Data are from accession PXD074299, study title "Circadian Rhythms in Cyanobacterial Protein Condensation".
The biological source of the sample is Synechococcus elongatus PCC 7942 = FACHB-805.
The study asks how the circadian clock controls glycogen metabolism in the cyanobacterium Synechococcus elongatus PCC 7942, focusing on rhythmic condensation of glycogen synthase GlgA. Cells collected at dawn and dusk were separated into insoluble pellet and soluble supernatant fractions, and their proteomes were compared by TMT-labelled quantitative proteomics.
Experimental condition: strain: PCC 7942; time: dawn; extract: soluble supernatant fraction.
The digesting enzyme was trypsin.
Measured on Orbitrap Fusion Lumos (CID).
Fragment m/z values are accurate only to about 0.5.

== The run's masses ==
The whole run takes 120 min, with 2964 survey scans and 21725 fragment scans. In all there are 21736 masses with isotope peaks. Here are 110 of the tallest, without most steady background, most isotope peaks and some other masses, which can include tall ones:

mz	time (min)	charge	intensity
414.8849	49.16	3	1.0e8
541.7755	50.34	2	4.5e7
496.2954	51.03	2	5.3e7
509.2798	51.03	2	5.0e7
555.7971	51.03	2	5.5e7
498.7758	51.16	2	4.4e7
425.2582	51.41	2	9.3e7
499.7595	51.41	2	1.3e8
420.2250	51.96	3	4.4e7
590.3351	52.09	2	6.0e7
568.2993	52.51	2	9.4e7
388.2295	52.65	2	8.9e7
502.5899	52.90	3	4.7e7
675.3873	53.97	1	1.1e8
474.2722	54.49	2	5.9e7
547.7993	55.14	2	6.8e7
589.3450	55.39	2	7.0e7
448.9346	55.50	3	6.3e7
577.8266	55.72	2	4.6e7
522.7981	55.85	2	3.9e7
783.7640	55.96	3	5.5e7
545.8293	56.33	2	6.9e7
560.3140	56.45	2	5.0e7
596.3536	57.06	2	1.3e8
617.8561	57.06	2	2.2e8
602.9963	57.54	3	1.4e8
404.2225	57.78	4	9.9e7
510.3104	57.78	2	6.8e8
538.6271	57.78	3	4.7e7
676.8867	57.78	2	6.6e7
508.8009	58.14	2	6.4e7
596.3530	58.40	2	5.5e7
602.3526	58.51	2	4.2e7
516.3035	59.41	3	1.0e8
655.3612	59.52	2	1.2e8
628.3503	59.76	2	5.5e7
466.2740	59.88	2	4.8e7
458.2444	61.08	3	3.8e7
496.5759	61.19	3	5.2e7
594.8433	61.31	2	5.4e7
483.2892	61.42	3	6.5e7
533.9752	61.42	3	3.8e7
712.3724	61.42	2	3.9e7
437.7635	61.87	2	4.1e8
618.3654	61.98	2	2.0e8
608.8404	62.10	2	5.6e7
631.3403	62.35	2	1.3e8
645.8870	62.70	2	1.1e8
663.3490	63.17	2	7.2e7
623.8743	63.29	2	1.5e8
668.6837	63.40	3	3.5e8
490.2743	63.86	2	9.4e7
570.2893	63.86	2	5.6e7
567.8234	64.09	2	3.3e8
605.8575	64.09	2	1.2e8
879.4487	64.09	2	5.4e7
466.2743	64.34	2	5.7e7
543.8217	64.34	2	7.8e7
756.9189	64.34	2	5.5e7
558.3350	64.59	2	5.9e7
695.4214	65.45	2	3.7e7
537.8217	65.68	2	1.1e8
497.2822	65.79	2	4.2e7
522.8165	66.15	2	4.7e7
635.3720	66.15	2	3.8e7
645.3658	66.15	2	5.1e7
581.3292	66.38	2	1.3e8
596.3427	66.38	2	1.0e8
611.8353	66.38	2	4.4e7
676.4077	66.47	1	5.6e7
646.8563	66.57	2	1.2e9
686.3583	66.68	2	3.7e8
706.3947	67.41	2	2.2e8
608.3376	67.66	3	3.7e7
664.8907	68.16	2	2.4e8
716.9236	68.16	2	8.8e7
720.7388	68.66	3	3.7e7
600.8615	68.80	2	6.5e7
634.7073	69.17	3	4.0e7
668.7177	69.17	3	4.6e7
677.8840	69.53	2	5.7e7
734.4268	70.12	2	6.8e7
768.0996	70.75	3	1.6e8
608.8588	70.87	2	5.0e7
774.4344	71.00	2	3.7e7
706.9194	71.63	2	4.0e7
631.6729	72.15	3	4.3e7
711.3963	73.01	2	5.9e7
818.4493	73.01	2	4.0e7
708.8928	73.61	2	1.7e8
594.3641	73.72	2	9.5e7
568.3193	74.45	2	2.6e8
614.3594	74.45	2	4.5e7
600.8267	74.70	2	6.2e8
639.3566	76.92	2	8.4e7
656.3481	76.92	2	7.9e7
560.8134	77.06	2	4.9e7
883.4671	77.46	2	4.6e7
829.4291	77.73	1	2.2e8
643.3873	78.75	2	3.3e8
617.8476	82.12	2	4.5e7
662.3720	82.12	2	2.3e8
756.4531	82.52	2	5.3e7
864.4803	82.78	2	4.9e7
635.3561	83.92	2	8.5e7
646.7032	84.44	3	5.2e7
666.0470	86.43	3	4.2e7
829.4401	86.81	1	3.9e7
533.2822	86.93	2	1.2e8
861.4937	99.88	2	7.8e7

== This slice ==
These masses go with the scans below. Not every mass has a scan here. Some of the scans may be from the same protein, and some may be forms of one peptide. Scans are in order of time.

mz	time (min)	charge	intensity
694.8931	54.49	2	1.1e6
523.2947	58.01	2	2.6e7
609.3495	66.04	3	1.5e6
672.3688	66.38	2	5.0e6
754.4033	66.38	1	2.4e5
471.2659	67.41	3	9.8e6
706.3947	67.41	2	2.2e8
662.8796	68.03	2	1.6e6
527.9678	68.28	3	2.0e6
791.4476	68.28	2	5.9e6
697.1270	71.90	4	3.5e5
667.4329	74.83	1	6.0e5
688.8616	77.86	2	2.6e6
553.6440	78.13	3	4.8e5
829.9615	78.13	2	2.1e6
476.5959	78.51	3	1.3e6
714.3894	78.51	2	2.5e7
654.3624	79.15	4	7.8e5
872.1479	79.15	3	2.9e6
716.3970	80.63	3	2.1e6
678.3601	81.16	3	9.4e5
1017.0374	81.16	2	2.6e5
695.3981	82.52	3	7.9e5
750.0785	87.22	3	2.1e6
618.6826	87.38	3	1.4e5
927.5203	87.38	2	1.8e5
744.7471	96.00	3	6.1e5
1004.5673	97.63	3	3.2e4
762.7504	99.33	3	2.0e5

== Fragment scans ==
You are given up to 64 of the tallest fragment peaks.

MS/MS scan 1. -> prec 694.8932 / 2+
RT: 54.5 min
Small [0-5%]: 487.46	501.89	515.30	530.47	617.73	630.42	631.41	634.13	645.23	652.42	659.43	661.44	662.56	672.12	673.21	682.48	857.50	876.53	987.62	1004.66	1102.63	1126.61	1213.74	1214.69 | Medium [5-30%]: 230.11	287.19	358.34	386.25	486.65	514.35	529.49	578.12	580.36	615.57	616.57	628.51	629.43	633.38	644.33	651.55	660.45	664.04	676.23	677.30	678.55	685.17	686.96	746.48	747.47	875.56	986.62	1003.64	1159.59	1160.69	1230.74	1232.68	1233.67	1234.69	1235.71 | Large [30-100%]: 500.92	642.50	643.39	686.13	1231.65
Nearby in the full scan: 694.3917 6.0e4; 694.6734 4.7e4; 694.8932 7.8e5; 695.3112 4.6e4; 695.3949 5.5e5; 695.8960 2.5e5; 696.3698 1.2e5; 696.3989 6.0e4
Possible sequences: {"[TMT6plex]-GVQEK[TMT6plex]GPES": 0.99}
Ion assignments:
b1: 287.19
a2: 358.34
b2: 386.25
b5(2+): 500.92
b3: 514.35
b3+i: 515.30
b6(2+): 529.49
b8(2+): 642.50
parent-H2O(2+): 686.13
y5: 746.48
y5+i: 747.47
y6-H2O: 857.50
y6: 875.56
y6+i: 876.53
y7-NH3: 986.62
y7-NH3+i: 987.62
y7: 1003.64
y7+i: 1004.66
y8: 1102.63

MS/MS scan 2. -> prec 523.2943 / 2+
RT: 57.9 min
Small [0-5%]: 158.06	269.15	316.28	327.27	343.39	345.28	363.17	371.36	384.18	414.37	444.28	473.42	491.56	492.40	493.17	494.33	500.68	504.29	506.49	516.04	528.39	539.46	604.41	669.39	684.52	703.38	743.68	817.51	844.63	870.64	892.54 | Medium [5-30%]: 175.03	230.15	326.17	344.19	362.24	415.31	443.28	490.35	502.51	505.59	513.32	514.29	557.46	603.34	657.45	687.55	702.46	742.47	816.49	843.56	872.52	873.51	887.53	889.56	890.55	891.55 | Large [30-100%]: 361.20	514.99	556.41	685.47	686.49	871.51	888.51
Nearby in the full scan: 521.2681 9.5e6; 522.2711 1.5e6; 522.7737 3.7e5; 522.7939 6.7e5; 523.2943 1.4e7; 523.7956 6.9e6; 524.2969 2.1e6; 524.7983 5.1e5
Possible sequences: {"[TMT6plex]-NVLEGER": 0.99}
Ion assignments:
y1-NH3: 158.06
y1: 175.03
a1: 316.28
b1: 344.19
y3: 361.20
y3+i: 362.24
a2: 415.31
b2: 443.28
b2+i: 444.28
y4: 490.35
a3: 528.39
b3-NH3: 539.46
b3: 556.41
b3+i: 557.46
y5: 603.34
y5+i: 604.41
a4: 657.45
b4: 685.47
b4+i: 686.49
y6: 702.46
y6+i: 703.38
b5: 742.47
b6: 871.51
b6+i: 872.52

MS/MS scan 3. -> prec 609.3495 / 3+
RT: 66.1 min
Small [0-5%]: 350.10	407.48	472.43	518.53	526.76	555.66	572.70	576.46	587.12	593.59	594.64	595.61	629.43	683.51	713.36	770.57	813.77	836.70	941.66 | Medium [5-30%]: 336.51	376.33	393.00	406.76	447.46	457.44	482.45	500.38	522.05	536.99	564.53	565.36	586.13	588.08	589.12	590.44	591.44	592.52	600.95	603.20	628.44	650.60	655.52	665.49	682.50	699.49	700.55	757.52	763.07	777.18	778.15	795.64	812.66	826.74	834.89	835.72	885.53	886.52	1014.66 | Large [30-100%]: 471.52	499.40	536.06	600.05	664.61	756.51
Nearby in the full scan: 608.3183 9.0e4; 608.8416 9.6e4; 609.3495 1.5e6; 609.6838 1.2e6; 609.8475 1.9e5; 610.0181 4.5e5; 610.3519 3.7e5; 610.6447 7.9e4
Possible sequences: {"[TMT6plex]-RLSLIEEGAEPQVR": 0.99}
Ion assignments:
b5(2+): 406.76
a2 or b6(2+): 471.52
y4 or b2: 499.40
b7(2+): 536.06
y10(2+) or b8(2+): 564.53
b9(2+): 600.05
y5: 628.44
y5+i: 629.43
y12(2+) or b10(2+): 664.61
b4-NH3 or y6-NH3: 682.50
y6: 699.49
y6+i: 700.55
y7: 756.51
y7+i: 757.52
b12(2+): 777.18
b5-NH3: 795.64
b5: 812.66
b5+i: 813.77
b13(2+): 826.74
y8: 885.53
y8+i: 886.52
b6: 941.66
y9: 1014.66

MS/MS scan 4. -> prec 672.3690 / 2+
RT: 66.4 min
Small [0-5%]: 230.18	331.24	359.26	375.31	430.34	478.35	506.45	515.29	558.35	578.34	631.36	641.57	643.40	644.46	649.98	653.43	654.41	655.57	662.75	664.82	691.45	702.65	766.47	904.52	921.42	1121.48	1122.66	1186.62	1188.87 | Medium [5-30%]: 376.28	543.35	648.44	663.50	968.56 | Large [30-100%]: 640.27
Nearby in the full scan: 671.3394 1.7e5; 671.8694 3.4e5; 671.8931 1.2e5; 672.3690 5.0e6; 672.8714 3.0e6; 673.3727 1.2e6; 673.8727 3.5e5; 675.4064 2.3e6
Possible sequences: {"[TMT6plex]-EFM[Oxidation]ISDK[TMT6plex]": 0.90}
Ion assignments:
y1: 376.28
a2: 478.35
b2: 506.45
y3: 578.34
parent-H2O(2+): 663.50
b4: 766.47

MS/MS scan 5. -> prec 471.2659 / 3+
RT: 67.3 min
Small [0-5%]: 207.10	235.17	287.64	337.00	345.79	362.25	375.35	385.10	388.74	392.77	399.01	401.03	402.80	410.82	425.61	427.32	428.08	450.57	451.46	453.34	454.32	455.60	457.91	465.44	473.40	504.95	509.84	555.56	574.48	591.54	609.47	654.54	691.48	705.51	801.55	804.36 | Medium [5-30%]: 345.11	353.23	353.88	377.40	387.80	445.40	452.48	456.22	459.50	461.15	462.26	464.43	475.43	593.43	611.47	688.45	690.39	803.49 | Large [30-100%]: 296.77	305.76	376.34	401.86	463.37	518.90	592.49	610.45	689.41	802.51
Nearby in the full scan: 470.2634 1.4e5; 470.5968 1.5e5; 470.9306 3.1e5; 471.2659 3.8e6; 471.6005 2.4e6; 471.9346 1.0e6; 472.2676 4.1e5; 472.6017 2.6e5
Possible sequences: {"[TMT6plex]-SQEDIFSK[TMT6plex]": 0.99}
Ion assignments:
y3(2+): 305.76
b4(2+): 345.11
y4-H2O(2+): 353.23
y4(2+): 362.25
y1: 376.34
y1+i: 377.40
b5(2+): 401.86
b2-H2O: 427.32
y2: 463.37
y2+i: 464.43
b7-H2O(2+): 509.84
b7(2+): 518.90
b3: 574.48
y3: 610.45
y3+i: 611.47
b4: 689.41
b4+i: 690.39
y4-H2O: 705.51
b5: 802.51
b5+i: 803.49

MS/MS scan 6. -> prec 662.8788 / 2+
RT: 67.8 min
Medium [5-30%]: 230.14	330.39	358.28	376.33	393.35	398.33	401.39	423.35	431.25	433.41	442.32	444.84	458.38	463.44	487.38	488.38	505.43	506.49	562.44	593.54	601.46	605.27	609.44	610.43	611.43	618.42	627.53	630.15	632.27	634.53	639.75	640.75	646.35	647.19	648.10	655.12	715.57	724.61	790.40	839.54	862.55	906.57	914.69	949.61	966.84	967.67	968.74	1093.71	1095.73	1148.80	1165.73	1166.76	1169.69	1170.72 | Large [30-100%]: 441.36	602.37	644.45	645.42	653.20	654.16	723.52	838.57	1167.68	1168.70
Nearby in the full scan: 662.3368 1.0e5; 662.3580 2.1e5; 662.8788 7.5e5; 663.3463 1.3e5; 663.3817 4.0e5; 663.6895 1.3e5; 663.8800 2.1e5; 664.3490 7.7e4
Compared with scan 5, the neutral mass is about 87.03 Da lighter. Recurring here: that scan's y1, y2 and y3. Shifted by that mass: scan 5's b3 to 487.38 (b2 here), b4 to 602.37 (b3 here), b5 to 715.57 (b4 here).
Possible sequences: {"[TMT6plex]-QEDIFSK[TMT6plex]": 0.99}
Ion assignments:
a1: 330.39
b1: 358.28
y1: 376.33
y2: 463.44
b2: 487.38
b2+i: 488.38
b3: 602.37
y3: 610.43
y3+i: 611.43
parent-H2O(2+): 654.16
b4: 715.57
y4: 723.52
y4+i: 724.61
y5: 838.57
y5+i: 839.54
b5: 862.55
b6: 949.61
y6: 967.67
y6+i: 968.74

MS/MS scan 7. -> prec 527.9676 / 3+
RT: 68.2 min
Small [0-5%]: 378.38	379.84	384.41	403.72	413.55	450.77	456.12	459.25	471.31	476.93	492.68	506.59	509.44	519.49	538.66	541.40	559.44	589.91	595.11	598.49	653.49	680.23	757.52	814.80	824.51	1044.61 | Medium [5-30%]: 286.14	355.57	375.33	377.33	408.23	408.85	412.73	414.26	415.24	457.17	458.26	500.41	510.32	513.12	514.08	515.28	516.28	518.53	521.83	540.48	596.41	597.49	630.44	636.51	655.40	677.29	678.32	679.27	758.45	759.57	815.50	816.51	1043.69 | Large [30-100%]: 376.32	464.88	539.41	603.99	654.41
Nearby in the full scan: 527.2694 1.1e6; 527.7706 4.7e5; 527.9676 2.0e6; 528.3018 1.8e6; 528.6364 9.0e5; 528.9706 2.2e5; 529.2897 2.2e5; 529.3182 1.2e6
Possible sequences: {"[TMT6plex]-ELSAQGLDYK[TMT6plex]": 0.99}
Ion assignments:
y1: 376.32
y1+i: 377.33
b5(2+): 379.84
b6(2+): 408.23
y5(2+): 412.73
b7(2+): 464.88
y6(2+): 476.93
y2: 539.41
y2+i: 540.48
b3: 559.44
b9(2+): 603.99
b4: 630.44
y3: 654.41
y3+i: 655.40
b5: 758.45
b5+i: 759.57
b6: 815.50
b6+i: 816.51
y5: 824.51
b8: 1043.69
b8+i: 1044.61

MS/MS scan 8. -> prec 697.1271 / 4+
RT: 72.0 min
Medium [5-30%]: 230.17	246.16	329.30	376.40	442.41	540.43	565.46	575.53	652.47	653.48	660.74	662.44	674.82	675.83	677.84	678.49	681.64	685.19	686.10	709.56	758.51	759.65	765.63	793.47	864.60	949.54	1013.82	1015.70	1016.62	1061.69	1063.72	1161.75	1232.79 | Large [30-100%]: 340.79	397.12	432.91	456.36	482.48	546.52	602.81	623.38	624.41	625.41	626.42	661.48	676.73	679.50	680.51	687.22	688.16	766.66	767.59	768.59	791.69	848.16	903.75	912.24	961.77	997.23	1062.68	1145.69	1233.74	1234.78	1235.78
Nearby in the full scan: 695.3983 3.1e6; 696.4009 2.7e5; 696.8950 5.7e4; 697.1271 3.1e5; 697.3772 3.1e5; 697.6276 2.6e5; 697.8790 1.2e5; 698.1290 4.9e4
Possible sequences: {"[TMT6plex]-LHEAIAVQLNDTHPSVAVPELM[Oxidation]R": 0.99}
Ion assignments:
b4(2+): 340.79
b6(2+): 432.91
b7(2+): 482.48
b8(2+): 546.52
b16(3+) or a4: 652.47
y5: 661.48
y5+i: 662.44
y12(2+): 676.73
y14(2+): 791.69
b5: 793.47
y15(2+): 848.16
b6: 864.60
y16(2+): 912.24
y17(2+): 961.77
y18(2+): 997.23
b17(2+): 1013.82
b21(2+): 1232.79

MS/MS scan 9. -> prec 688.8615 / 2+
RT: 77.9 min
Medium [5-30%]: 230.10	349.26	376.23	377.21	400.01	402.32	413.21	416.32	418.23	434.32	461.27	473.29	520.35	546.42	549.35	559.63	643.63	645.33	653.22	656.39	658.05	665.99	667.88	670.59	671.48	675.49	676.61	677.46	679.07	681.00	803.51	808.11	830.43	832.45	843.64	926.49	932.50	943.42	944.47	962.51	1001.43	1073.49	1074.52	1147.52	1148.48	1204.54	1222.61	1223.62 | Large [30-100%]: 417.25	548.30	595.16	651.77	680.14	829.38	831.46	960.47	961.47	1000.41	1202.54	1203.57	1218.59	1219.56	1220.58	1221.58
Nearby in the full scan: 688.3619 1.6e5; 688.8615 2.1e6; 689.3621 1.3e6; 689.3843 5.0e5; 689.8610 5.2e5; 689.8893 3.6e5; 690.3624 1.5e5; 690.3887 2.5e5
Possible sequences: {"[TMT6plex]-FGNPWELER": 0.99}
Ion assignments:
a1: 349.26
b1: 377.21
b2-H2O: 416.32
y3: 417.25
y3+i: 418.23
b2: 434.32
a3: 520.35
b3: 548.30
b3+i: 549.35
b4: 645.33
parent-H2O(2+): 680.14
y6: 829.38
y6+i: 830.43
b5: 831.46
b5+i: 832.45
a6: 932.50
y7: 943.42
y7+i: 944.47
b6: 960.47
b6+i: 961.47
y8: 1000.41
y8+i: 1001.43
b7: 1073.49
b7+i: 1074.52
b8: 1202.54
b8+i: 1203.57

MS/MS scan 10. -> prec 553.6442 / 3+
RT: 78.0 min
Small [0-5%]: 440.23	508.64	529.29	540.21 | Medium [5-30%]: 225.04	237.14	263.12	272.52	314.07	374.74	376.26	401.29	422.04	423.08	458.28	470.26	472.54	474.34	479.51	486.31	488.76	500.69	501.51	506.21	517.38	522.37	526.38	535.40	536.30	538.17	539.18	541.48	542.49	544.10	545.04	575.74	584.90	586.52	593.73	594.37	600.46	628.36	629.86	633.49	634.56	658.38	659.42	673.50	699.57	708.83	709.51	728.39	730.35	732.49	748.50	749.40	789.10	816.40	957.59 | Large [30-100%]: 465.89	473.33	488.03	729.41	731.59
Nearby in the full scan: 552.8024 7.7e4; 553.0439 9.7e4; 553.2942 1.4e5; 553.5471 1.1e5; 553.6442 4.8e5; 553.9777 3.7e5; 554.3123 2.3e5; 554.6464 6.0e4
Possible sequences: {"[Acetyl]-TVASSAVASALDAPK[TMT6plex]": 0.99}
Ion assignments:
b2-H2O: 225.04
y2(2+): 237.14
b3: 314.07
y1: 376.26
b4: 401.29
y7(2+): 465.89
b5-H2O: 470.26
y2: 473.33
y2+i: 474.34
b11(2+): 500.69
y8(2+): 501.51
y3-H2O: 526.38
b13-H2O(2+): 584.90
y10(2+): 586.52
b13(2+): 593.73
y11(2+): 629.86
b14-H2O(2+): 633.49
b7: 658.38
y4: 659.42
y12(2+): 673.50
y13(2+): 708.83
b8: 729.41
b8+i: 730.35
b9: 816.40

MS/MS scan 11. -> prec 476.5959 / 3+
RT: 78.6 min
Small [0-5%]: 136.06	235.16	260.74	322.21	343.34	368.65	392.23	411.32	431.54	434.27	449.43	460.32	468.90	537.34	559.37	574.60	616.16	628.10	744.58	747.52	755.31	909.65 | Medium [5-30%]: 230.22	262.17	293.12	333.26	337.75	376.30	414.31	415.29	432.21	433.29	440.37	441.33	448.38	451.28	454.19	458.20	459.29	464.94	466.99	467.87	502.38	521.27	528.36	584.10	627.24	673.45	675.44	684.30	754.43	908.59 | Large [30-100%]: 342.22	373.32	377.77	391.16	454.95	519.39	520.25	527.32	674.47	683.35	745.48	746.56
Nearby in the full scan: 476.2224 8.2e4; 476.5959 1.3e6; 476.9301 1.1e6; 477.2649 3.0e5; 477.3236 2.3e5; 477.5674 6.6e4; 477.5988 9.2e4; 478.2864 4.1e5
Possible sequences: {"[TMT6plex]-AILFAYEESR": 0.99}
Ion assignments:
imm. Y: 136.06
y4(2+): 260.74
y2: 262.17
b4(2+): 337.75
y5(2+): 342.22
b5(2+): 373.32
y6(2+): 377.77
y3: 391.16
y3+i: 392.23
b2: 414.31
y7(2+): 451.28
b6(2+): 454.95
b7(2+): 519.39
y4: 520.25
y4+i: 521.27
b3: 527.32
b3+i: 528.36
b8(2+): 584.10
b4: 674.47
b4+i: 675.44
y5: 683.35
y5+i: 684.30
b5: 745.48
b5+i: 746.56
y6: 754.43
y6+i: 755.31
b6: 908.59
b6+i: 909.65

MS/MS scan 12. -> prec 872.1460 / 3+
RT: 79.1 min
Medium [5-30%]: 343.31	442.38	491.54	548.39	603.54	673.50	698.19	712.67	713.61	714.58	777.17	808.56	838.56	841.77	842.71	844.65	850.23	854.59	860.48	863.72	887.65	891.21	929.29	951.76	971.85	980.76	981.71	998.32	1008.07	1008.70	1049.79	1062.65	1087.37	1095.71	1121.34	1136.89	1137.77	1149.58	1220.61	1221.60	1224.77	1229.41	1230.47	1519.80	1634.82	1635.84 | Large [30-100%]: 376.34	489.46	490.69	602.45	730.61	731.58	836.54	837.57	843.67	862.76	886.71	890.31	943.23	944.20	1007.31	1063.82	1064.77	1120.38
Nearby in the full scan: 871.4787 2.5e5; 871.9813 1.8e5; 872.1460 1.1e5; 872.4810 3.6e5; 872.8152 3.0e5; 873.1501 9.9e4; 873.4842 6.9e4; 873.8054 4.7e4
Possible sequences: {"[TMT6plex]-IVC[Carbamidomethyl]AYPESAGLEDHLQIIK[TMT6plex]": 0.99}
Ion assignments:
b1: 343.31
y1: 376.34
b2: 442.38
y2: 489.46
y7(2+): 548.39
b3 or y3: 602.45
b4: 673.50
y10(2+): 698.19
y4-H2O: 712.67
y4-NH3: 713.61
y4-NH3+i: 714.58
y4: 730.61
y4+i: 731.58
y12(2+): 777.17
a5: 808.56
b5: 836.54
b5+i: 837.57
y13(2+): 841.77
y5: 843.67
y5+i: 844.65
b14(2+): 886.71
y14(2+): 890.31
b15(2+): 943.23
y15(2+): 971.85
y6: 980.76
y6+i: 981.71
b16-H2O(2+) or y16-H2O(2+): 998.32
y16(2+) or b16(2+): 1007.31
b7: 1062.65
b17(2+): 1063.82
y17(2+): 1087.37
y7: 1095.71
b18(2+): 1120.38
y18(2+): 1136.89
b8: 1149.58
b9: 1220.61
b9+i: 1221.60
y8: 1224.77
b12: 1519.80
b13: 1634.82
b13+i: 1635.84

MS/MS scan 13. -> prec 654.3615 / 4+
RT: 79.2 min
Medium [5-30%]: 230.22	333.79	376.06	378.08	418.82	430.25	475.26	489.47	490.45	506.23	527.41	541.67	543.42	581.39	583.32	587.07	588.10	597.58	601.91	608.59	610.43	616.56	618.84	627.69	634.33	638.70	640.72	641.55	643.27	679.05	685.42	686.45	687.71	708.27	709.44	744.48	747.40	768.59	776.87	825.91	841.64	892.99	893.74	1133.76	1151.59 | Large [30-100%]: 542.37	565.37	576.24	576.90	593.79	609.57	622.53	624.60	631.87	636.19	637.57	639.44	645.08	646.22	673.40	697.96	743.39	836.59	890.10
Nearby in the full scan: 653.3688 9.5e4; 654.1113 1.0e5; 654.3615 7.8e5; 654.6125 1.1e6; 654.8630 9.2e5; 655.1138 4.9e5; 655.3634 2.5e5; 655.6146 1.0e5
Same neutral mass as scan 12, in a different charge state and at about the same time. Recurring here: scan 12's b4, b5, y2, y10(2+), y12(2+), y13(2+) and y14(2+).
Possible sequences: {"[TMT6plex]-IVC[Carbamidomethyl]AYPESAGLEDHLQIIK[TMT6plex]": 0.98}
Ion assignments:
y2: 489.47
y14(3+): 593.79
b9-H2O(2+): 601.91
b10(2+): 639.44
b4: 673.40
y10(2+): 697.96
y12(2+): 776.87
b5: 836.59
y13(2+): 841.64
y14(2+): 890.10

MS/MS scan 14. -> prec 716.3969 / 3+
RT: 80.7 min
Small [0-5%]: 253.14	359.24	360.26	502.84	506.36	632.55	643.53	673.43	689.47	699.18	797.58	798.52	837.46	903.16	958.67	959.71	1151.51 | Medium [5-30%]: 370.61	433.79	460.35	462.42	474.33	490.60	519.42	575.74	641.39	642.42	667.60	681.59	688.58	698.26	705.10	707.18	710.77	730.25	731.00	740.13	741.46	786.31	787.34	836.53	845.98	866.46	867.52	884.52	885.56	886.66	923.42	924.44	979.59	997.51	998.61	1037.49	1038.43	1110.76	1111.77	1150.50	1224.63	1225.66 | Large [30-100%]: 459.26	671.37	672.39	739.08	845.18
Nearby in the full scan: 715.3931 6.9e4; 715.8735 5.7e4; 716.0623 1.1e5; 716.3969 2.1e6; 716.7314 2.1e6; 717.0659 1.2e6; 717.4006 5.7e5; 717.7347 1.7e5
Possible sequences: {"[TMT6plex]-LINAVGSIINHDPDVQGR": 0.99}
Ion assignments:
y4: 459.26
y4+i: 460.35
y8(2+): 462.42
y9(2+): 519.42
y10(2+): 575.74
y11(2+): 632.55
b4: 641.39
b4+i: 642.42
y6: 671.37
y6+i: 672.39
b11(2+): 681.59
b12-H2O(2+) or b12-NH3(2+): 730.25
b12(2+): 739.08
y7: 786.31
b6: 797.58
b14(2+): 845.18
b7-H2O: 866.46
b7: 884.52
y17(2+): 903.16
y8: 923.42
y8+i: 924.44
b16(2+): 958.67
b8-H2O: 979.59
b8: 997.51
b8+i: 998.61
y9: 1037.49
y9+i: 1038.43
b9: 1110.76
b9+i: 1111.77
y10: 1150.50
y10+i: 1151.51
b10: 1224.63
b10+i: 1225.66

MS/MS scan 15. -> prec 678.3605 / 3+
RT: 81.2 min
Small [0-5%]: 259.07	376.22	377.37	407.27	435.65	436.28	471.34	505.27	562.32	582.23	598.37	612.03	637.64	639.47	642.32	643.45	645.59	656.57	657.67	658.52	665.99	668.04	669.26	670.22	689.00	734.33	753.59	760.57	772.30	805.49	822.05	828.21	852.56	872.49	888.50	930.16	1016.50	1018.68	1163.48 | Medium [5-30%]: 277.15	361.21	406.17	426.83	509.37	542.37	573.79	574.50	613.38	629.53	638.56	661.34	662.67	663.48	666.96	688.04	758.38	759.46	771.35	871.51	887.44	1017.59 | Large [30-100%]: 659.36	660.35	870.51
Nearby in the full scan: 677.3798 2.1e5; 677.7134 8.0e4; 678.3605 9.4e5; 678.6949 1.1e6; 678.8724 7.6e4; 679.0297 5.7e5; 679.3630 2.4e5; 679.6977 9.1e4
Possible sequences: {"[TMT6plex]-QIAAGTVFEEVPSNWR": 0.99}
Ion assignments:
y2: 361.21
b2: 471.34
b3: 542.37
y4: 562.32
y9(2+): 582.23
b4: 613.38
b10-H2O(2+): 629.53
b10(2+): 638.56
y5: 659.36
y5+i: 660.35
b11(2+): 688.04
y6: 758.38
y6+i: 759.46
b6 or b13-H2O(2+): 771.35
b7-H2O: 852.56
b7: 870.51
b7+i: 871.51
y7: 887.44
y7+i: 888.50
y8: 1016.50
b8: 1017.59
b8+i: 1018.68
y9: 1163.48

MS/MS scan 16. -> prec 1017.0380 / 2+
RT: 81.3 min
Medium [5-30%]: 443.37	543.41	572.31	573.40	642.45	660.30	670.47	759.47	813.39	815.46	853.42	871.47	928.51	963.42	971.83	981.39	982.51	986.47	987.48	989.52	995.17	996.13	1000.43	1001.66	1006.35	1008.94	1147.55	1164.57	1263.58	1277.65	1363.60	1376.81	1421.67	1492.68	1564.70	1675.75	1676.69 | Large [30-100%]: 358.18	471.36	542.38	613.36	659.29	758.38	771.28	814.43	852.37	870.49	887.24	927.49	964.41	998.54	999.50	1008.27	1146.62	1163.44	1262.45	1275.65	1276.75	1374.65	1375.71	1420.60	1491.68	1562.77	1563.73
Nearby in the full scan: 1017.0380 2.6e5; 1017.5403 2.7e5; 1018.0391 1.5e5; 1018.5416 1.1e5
Same neutral mass as scan 15, in a different charge state and at about the same time. The peaks in common include scan 15's b2, b3, b4, b7, y5, y6, y7 and y9.
Possible sequences: {"[TMT6plex]-QIAAGTVFEEVPSNWR": 0.99}
Ion assignments:
b1: 358.18
a2: 443.37
b2: 471.36
b3: 542.38
b3+i: 543.41
b4: 613.36
a5: 642.45
y5: 659.29
y5+i: 660.30
b5: 670.47
y6: 758.38
y6+i: 759.47
b6: 771.28
b7: 870.49
b7+i: 871.47
y7: 887.24
a8: 989.52
b8-H2O: 999.50
b8-H2O+i: 1000.43
parent-H2O(2+): 1008.27
parent-NH3(2+): 1008.94
b9: 1146.62
b9+i: 1147.55
y9: 1163.44
y9+i: 1164.57
y10: 1262.45
y10+i: 1263.58
b10: 1275.65
b10+i: 1276.75
y11: 1363.60
b11: 1374.65
b11+i: 1375.71
y12: 1420.60
y12+i: 1421.67
y13: 1491.68
y13+i: 1492.68
y14: 1562.77
y14+i: 1563.73
y15: 1675.75
y15+i: 1676.69

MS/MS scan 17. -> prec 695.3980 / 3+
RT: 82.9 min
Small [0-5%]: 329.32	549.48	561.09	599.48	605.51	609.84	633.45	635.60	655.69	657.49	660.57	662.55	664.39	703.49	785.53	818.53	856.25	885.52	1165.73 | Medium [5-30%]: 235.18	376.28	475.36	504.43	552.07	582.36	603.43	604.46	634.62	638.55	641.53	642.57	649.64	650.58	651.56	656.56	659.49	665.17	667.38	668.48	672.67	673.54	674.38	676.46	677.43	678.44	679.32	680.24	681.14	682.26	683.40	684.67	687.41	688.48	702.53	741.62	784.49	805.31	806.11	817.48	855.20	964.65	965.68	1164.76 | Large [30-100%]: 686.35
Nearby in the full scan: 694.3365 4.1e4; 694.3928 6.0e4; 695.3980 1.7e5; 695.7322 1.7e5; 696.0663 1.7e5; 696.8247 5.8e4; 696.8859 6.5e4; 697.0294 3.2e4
Possible sequences: {"[TMT6plex]-IEVDPHSLFDVQVK[TMT6plex]": 0.99}
Ion assignments:
y1: 376.28
y2: 475.36
b7(2+): 504.43
y3: 603.43
y3+i: 604.46
y9(2+): 651.56
b4-H2O: 668.48
b4: 686.35
b4+i: 687.41
y4: 702.53
y4+i: 703.49
b11(2+): 741.62
y5: 817.48
y5+i: 818.53
b13(2+): 855.20
y6: 964.65
y8: 1164.76
y8+i: 1165.73

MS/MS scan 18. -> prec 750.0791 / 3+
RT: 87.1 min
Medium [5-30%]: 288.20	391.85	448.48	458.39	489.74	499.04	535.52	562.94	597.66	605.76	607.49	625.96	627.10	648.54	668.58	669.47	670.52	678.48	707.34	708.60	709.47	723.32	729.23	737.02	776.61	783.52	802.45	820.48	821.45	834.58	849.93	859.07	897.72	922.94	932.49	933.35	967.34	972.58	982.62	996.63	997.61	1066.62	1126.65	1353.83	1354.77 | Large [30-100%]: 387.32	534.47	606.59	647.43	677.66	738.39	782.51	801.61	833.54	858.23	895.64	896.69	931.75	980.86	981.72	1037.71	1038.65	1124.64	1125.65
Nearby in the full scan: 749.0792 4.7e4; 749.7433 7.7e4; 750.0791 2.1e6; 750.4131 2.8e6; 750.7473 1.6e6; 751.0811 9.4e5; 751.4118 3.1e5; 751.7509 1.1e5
Possible sequences: {"[TMT6plex]-IDPNLITQSGM[Oxidation]GELFVIR": 0.99}
Ion assignments:
y2: 288.20
y3: 387.32
b5(2+): 391.85
b6(2+): 448.48
b2: 458.39
b7(2+): 499.04
y4: 534.47
y4+i: 535.52
y10(2+): 562.94
b9(2+): 606.59
b10-H2O(2+): 625.96
y11(2+): 627.10
y5: 647.43
y5+i: 648.54
y12-H2O(2+): 668.58
b4: 669.47
b4+i: 670.52
y12(2+): 677.66
b11(2+): 708.60
b12(2+): 737.02
y6: 776.61
b5: 782.51
b5+i: 783.52
b13(2+): 801.61
y7: 833.54
y7+i: 834.58
b14(2+): 858.23
b6: 895.64
b6+i: 896.69
b15(2+): 931.75
b16(2+): 980.86
b7: 996.63
b7+i: 997.61
b17(2+) or y9: 1037.71
y10: 1124.64
y10+i: 1125.65
y12: 1353.83
y12+i: 1354.77

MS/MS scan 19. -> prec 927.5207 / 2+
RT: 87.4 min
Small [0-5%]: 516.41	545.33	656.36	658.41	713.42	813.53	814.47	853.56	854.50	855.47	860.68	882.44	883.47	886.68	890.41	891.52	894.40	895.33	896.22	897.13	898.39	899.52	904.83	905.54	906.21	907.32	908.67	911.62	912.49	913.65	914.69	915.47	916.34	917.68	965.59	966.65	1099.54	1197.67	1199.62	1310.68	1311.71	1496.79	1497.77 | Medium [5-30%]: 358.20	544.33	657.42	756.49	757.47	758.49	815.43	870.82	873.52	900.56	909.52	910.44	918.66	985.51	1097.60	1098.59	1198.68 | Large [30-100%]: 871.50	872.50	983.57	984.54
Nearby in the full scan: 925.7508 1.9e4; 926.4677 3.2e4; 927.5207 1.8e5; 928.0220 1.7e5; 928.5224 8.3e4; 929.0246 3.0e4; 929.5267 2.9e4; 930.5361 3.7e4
Possible sequences: {"[TMT6plex]-QWLVDPETPLSALR": 0.99}
Ion assignments:
b1: 358.20
a2: 516.41
b2: 544.33
b2+i: 545.33
y6: 656.36
b3: 657.42
b3+i: 658.41
b4: 756.49
y7: 757.47
y7+i: 758.49
b5-H2O: 853.56
b5-NH3: 854.50
b5-NH3+i: 855.47
b5: 871.50
b5+i: 872.50
parent-H2O(2+): 918.66
y9-H2O: 965.59
y9: 983.57
y9+i: 984.54
b7: 1097.60
y10: 1098.59
y10+i: 1099.54
y11: 1197.67
b8: 1198.68
b8+i: 1199.62
y12: 1310.68
y12+i: 1311.71
y13: 1496.79
y13+i: 1497.77

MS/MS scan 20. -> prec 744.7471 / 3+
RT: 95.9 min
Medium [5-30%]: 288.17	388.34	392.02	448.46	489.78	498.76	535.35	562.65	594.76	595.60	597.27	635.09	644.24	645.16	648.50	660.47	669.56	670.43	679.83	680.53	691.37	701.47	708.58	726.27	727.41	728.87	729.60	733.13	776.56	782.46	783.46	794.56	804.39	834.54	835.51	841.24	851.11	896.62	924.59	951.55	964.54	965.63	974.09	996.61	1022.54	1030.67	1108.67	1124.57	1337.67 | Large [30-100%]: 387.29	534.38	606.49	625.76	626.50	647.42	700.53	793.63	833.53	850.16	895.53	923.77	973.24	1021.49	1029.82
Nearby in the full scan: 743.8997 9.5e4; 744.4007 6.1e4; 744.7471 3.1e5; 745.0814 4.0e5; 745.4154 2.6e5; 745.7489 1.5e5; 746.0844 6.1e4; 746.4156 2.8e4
Against scan 18, this peptide measures about 16.00 Da lighter. Recurring here: scan 18's b7, b9(2+), y2, y3, y4, y5, y6 and y7. Shifted by that mass, divided by the ion's charge: scan 18's b11(2+) to 700.53, b12(2+) to 728.87, b13(2+) to 793.63, b14(2+) to 850.16, b15(2+) to 923.77.
Possible sequences: {"[TMT6plex]-IDPNLITQSGMGELFVIR": 0.99}
Ion assignments:
y2: 288.17
y3: 387.29
y3+i: 388.34
b6(2+): 448.46
y4: 534.38
y4+i: 535.35
b9(2+): 606.49
b10(2+): 635.09
y5: 647.42
y5+i: 648.50
y12-H2O(2+): 660.47
y12(2+): 669.56
b11-H2O(2+): 691.37
b11(2+): 700.53
y13(2+): 726.27
b12(2+): 728.87
y6: 776.56
b5 or y14(2+): 782.46
b13(2+): 793.63
y7: 833.53
y7+i: 834.54
b14(2+): 850.16
b6: 895.53
b6+i: 896.62
b15(2+): 923.77
y8: 964.54
y8+i: 965.63
b16(2+): 973.24
b7: 996.61
y9: 1021.49
y9+i: 1022.54
b17(2+): 1029.82
y10: 1108.67
b8: 1124.57
y12: 1337.67

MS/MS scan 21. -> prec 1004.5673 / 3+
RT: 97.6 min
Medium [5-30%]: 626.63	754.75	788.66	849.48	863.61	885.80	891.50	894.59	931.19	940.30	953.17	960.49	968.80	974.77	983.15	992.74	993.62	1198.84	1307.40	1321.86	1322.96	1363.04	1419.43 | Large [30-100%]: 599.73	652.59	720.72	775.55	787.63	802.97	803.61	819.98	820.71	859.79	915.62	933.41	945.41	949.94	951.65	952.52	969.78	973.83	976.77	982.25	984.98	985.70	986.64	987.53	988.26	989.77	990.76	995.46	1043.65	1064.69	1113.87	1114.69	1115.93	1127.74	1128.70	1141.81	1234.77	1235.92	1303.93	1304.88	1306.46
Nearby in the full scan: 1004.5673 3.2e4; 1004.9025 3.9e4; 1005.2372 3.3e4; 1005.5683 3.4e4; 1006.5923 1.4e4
Possible sequences: {"[TMT6plex]-GILISETALAQLQAMQAQQGTDLLLR": 0.90}
Ion assignments:
b4: 626.63
y7: 787.63
y7+i: 788.66
b14(2+): 819.98
b15(2+): 885.80
y8: 915.62
b16(2+): 949.94
b17(2+): 984.98
y9: 1043.65
b9: 1127.74
b20(2+): 1141.81
b10: 1198.84
b23(2+): 1306.46
b24(2+): 1363.04
b25(2+): 1419.43

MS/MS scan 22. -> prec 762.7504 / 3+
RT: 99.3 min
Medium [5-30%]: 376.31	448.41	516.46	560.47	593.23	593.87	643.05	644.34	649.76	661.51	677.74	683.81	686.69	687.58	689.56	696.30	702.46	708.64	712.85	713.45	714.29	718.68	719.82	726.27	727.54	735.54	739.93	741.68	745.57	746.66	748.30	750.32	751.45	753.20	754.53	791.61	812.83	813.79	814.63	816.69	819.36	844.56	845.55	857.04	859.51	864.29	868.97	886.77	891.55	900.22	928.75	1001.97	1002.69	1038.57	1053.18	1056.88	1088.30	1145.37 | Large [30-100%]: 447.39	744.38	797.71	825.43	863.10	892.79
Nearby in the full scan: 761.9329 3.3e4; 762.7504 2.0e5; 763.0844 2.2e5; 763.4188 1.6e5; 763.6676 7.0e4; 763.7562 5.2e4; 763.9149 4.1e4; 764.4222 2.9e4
Possible sequences: {"[TMT6plex]-LEQQYFFVSASLQDIIR": 0.90}
Ion assignments:
y4: 516.46
b8(2+): 643.05
y5: 644.34
b9(2+): 686.69
y7: 844.56
y7+i: 845.55
b5: 891.55
y9: 1002.69
b6: 1038.57
b16(2+): 1056.88

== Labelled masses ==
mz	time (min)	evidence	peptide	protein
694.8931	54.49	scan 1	[TMT6plex]-GVQEK[TMT6plex]GPES	kaiC
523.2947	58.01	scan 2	[TMT6plex]-NVLEGER	kaiC
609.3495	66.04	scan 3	[TMT6plex]-RLSLIEEGAEPQVR	Alpha-1,4 glucan phosphorylase (Q31RP3)
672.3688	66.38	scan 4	[TMT6plex]-EFM[Oxidation]ISDK[TMT6plex]	kaiC
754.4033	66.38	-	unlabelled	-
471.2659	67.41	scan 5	[TMT6plex]-SQEDIFSK[TMT6plex]	acpP
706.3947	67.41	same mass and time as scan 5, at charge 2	[TMT6plex]-SQEDIFSK[TMT6plex]	acpP
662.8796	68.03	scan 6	[TMT6plex]-QEDIFSK[TMT6plex]	acpP
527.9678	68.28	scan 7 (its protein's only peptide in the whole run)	[TMT6plex]-ELSAQGLDYK[TMT6plex]	atpG (rests on one peptide)
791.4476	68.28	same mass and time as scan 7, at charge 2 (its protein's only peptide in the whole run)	[TMT6plex]-ELSAQGLDYK[TMT6plex]	atpG (rests on one peptide)
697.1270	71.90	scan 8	[TMT6plex]-LHEAIAVQLNDTHPSVAVPELM[Oxidation]R	Alpha-1,4 glucan phosphorylase (Q31RP3)
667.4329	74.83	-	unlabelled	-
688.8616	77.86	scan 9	[TMT6plex]-FGNPWELER	Alpha-1,4 glucan phosphorylase (Q31RP3)
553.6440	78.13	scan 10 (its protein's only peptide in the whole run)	[Acetyl]-TVASSAVASALDAPK[TMT6plex]	CobW C-terminal domain-containing protein (Q31PN3) (rests on one peptide)
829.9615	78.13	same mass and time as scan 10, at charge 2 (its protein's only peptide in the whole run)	[Acetyl]-TVASSAVASALDAPK[TMT6plex]	CobW C-terminal domain-containing protein (Q31PN3) (rests on one peptide)
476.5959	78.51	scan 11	[TMT6plex]-AILFAYEESR	kaiC
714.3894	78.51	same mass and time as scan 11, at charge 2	[TMT6plex]-AILFAYEESR	kaiC
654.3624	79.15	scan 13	[TMT6plex]-IVC[Carbamidomethyl]AYPESAGLEDHLQIIK[TMT6plex]	kaiC
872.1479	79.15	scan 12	[TMT6plex]-IVC[Carbamidomethyl]AYPESAGLEDHLQIIK[TMT6plex]	kaiC
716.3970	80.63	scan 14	[TMT6plex]-LINAVGSIINHDPDVQGR	Alpha-1,4 glucan phosphorylase (Q31RP3)
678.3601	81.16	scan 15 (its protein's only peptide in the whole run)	[TMT6plex]-QIAAGTVFEEVPSNWR	rubR (rests on one peptide)
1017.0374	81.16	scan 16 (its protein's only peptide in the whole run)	[TMT6plex]-QIAAGTVFEEVPSNWR	rubR (rests on one peptide)
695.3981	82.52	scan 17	[TMT6plex]-IEVDPHSLFDVQVK[TMT6plex]	Alpha-1,4 glucan phosphorylase (Q31RP3)
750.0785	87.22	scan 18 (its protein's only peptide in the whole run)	[TMT6plex]-IDPNLITQSGM[Oxidation]GELFVIR	ccaA (rests on one peptide)
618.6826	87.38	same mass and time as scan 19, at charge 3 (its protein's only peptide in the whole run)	[TMT6plex]-QWLVDPETPLSALR	Uncharacterized protein (Q31S23) (rests on one peptide)
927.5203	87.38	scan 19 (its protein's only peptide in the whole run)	[TMT6plex]-QWLVDPETPLSALR	Uncharacterized protein (Q31S23) (rests on one peptide)
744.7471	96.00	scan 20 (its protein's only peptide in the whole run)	[TMT6plex]-IDPNLITQSGMGELFVIR	ccaA (rests on one peptide)
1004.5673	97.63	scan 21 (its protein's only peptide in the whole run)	[TMT6plex]-GILISETALAQLQAMQAQQGTDLLLR	HesB/YadR/YfhF (Q31PT0) (rests on one peptide)
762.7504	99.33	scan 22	[TMT6plex]-LEQQYFFVSASLQDIIR	Alpha-1,4 glucan phosphorylase (Q31RP3)

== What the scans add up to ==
- Scans 1, 2, 4, 11, 12 and 13: 5 peptides of Circadian clock oscillator protein KaiC (kaiC, Q79PF4). These scans cover residues 209-215, 312-321, 346-364, 469-475 and 511-519 of its 519 residues.
- Scans 3, 8, 9, 14, 17 and 22: 6 peptides of Alpha-1,4 glucan phosphorylase (Synpcc7942_0244, Q31RP3). These scans cover residues 194-202, 307-323, 335-357, 433-446, 561-574 and 628-645 of its 844 residues.
- Scans 5 and 6: 2 peptides of Acyl carrier protein (acpP, Q31QV1). These scans cover residues 2-9 of its 80 residues.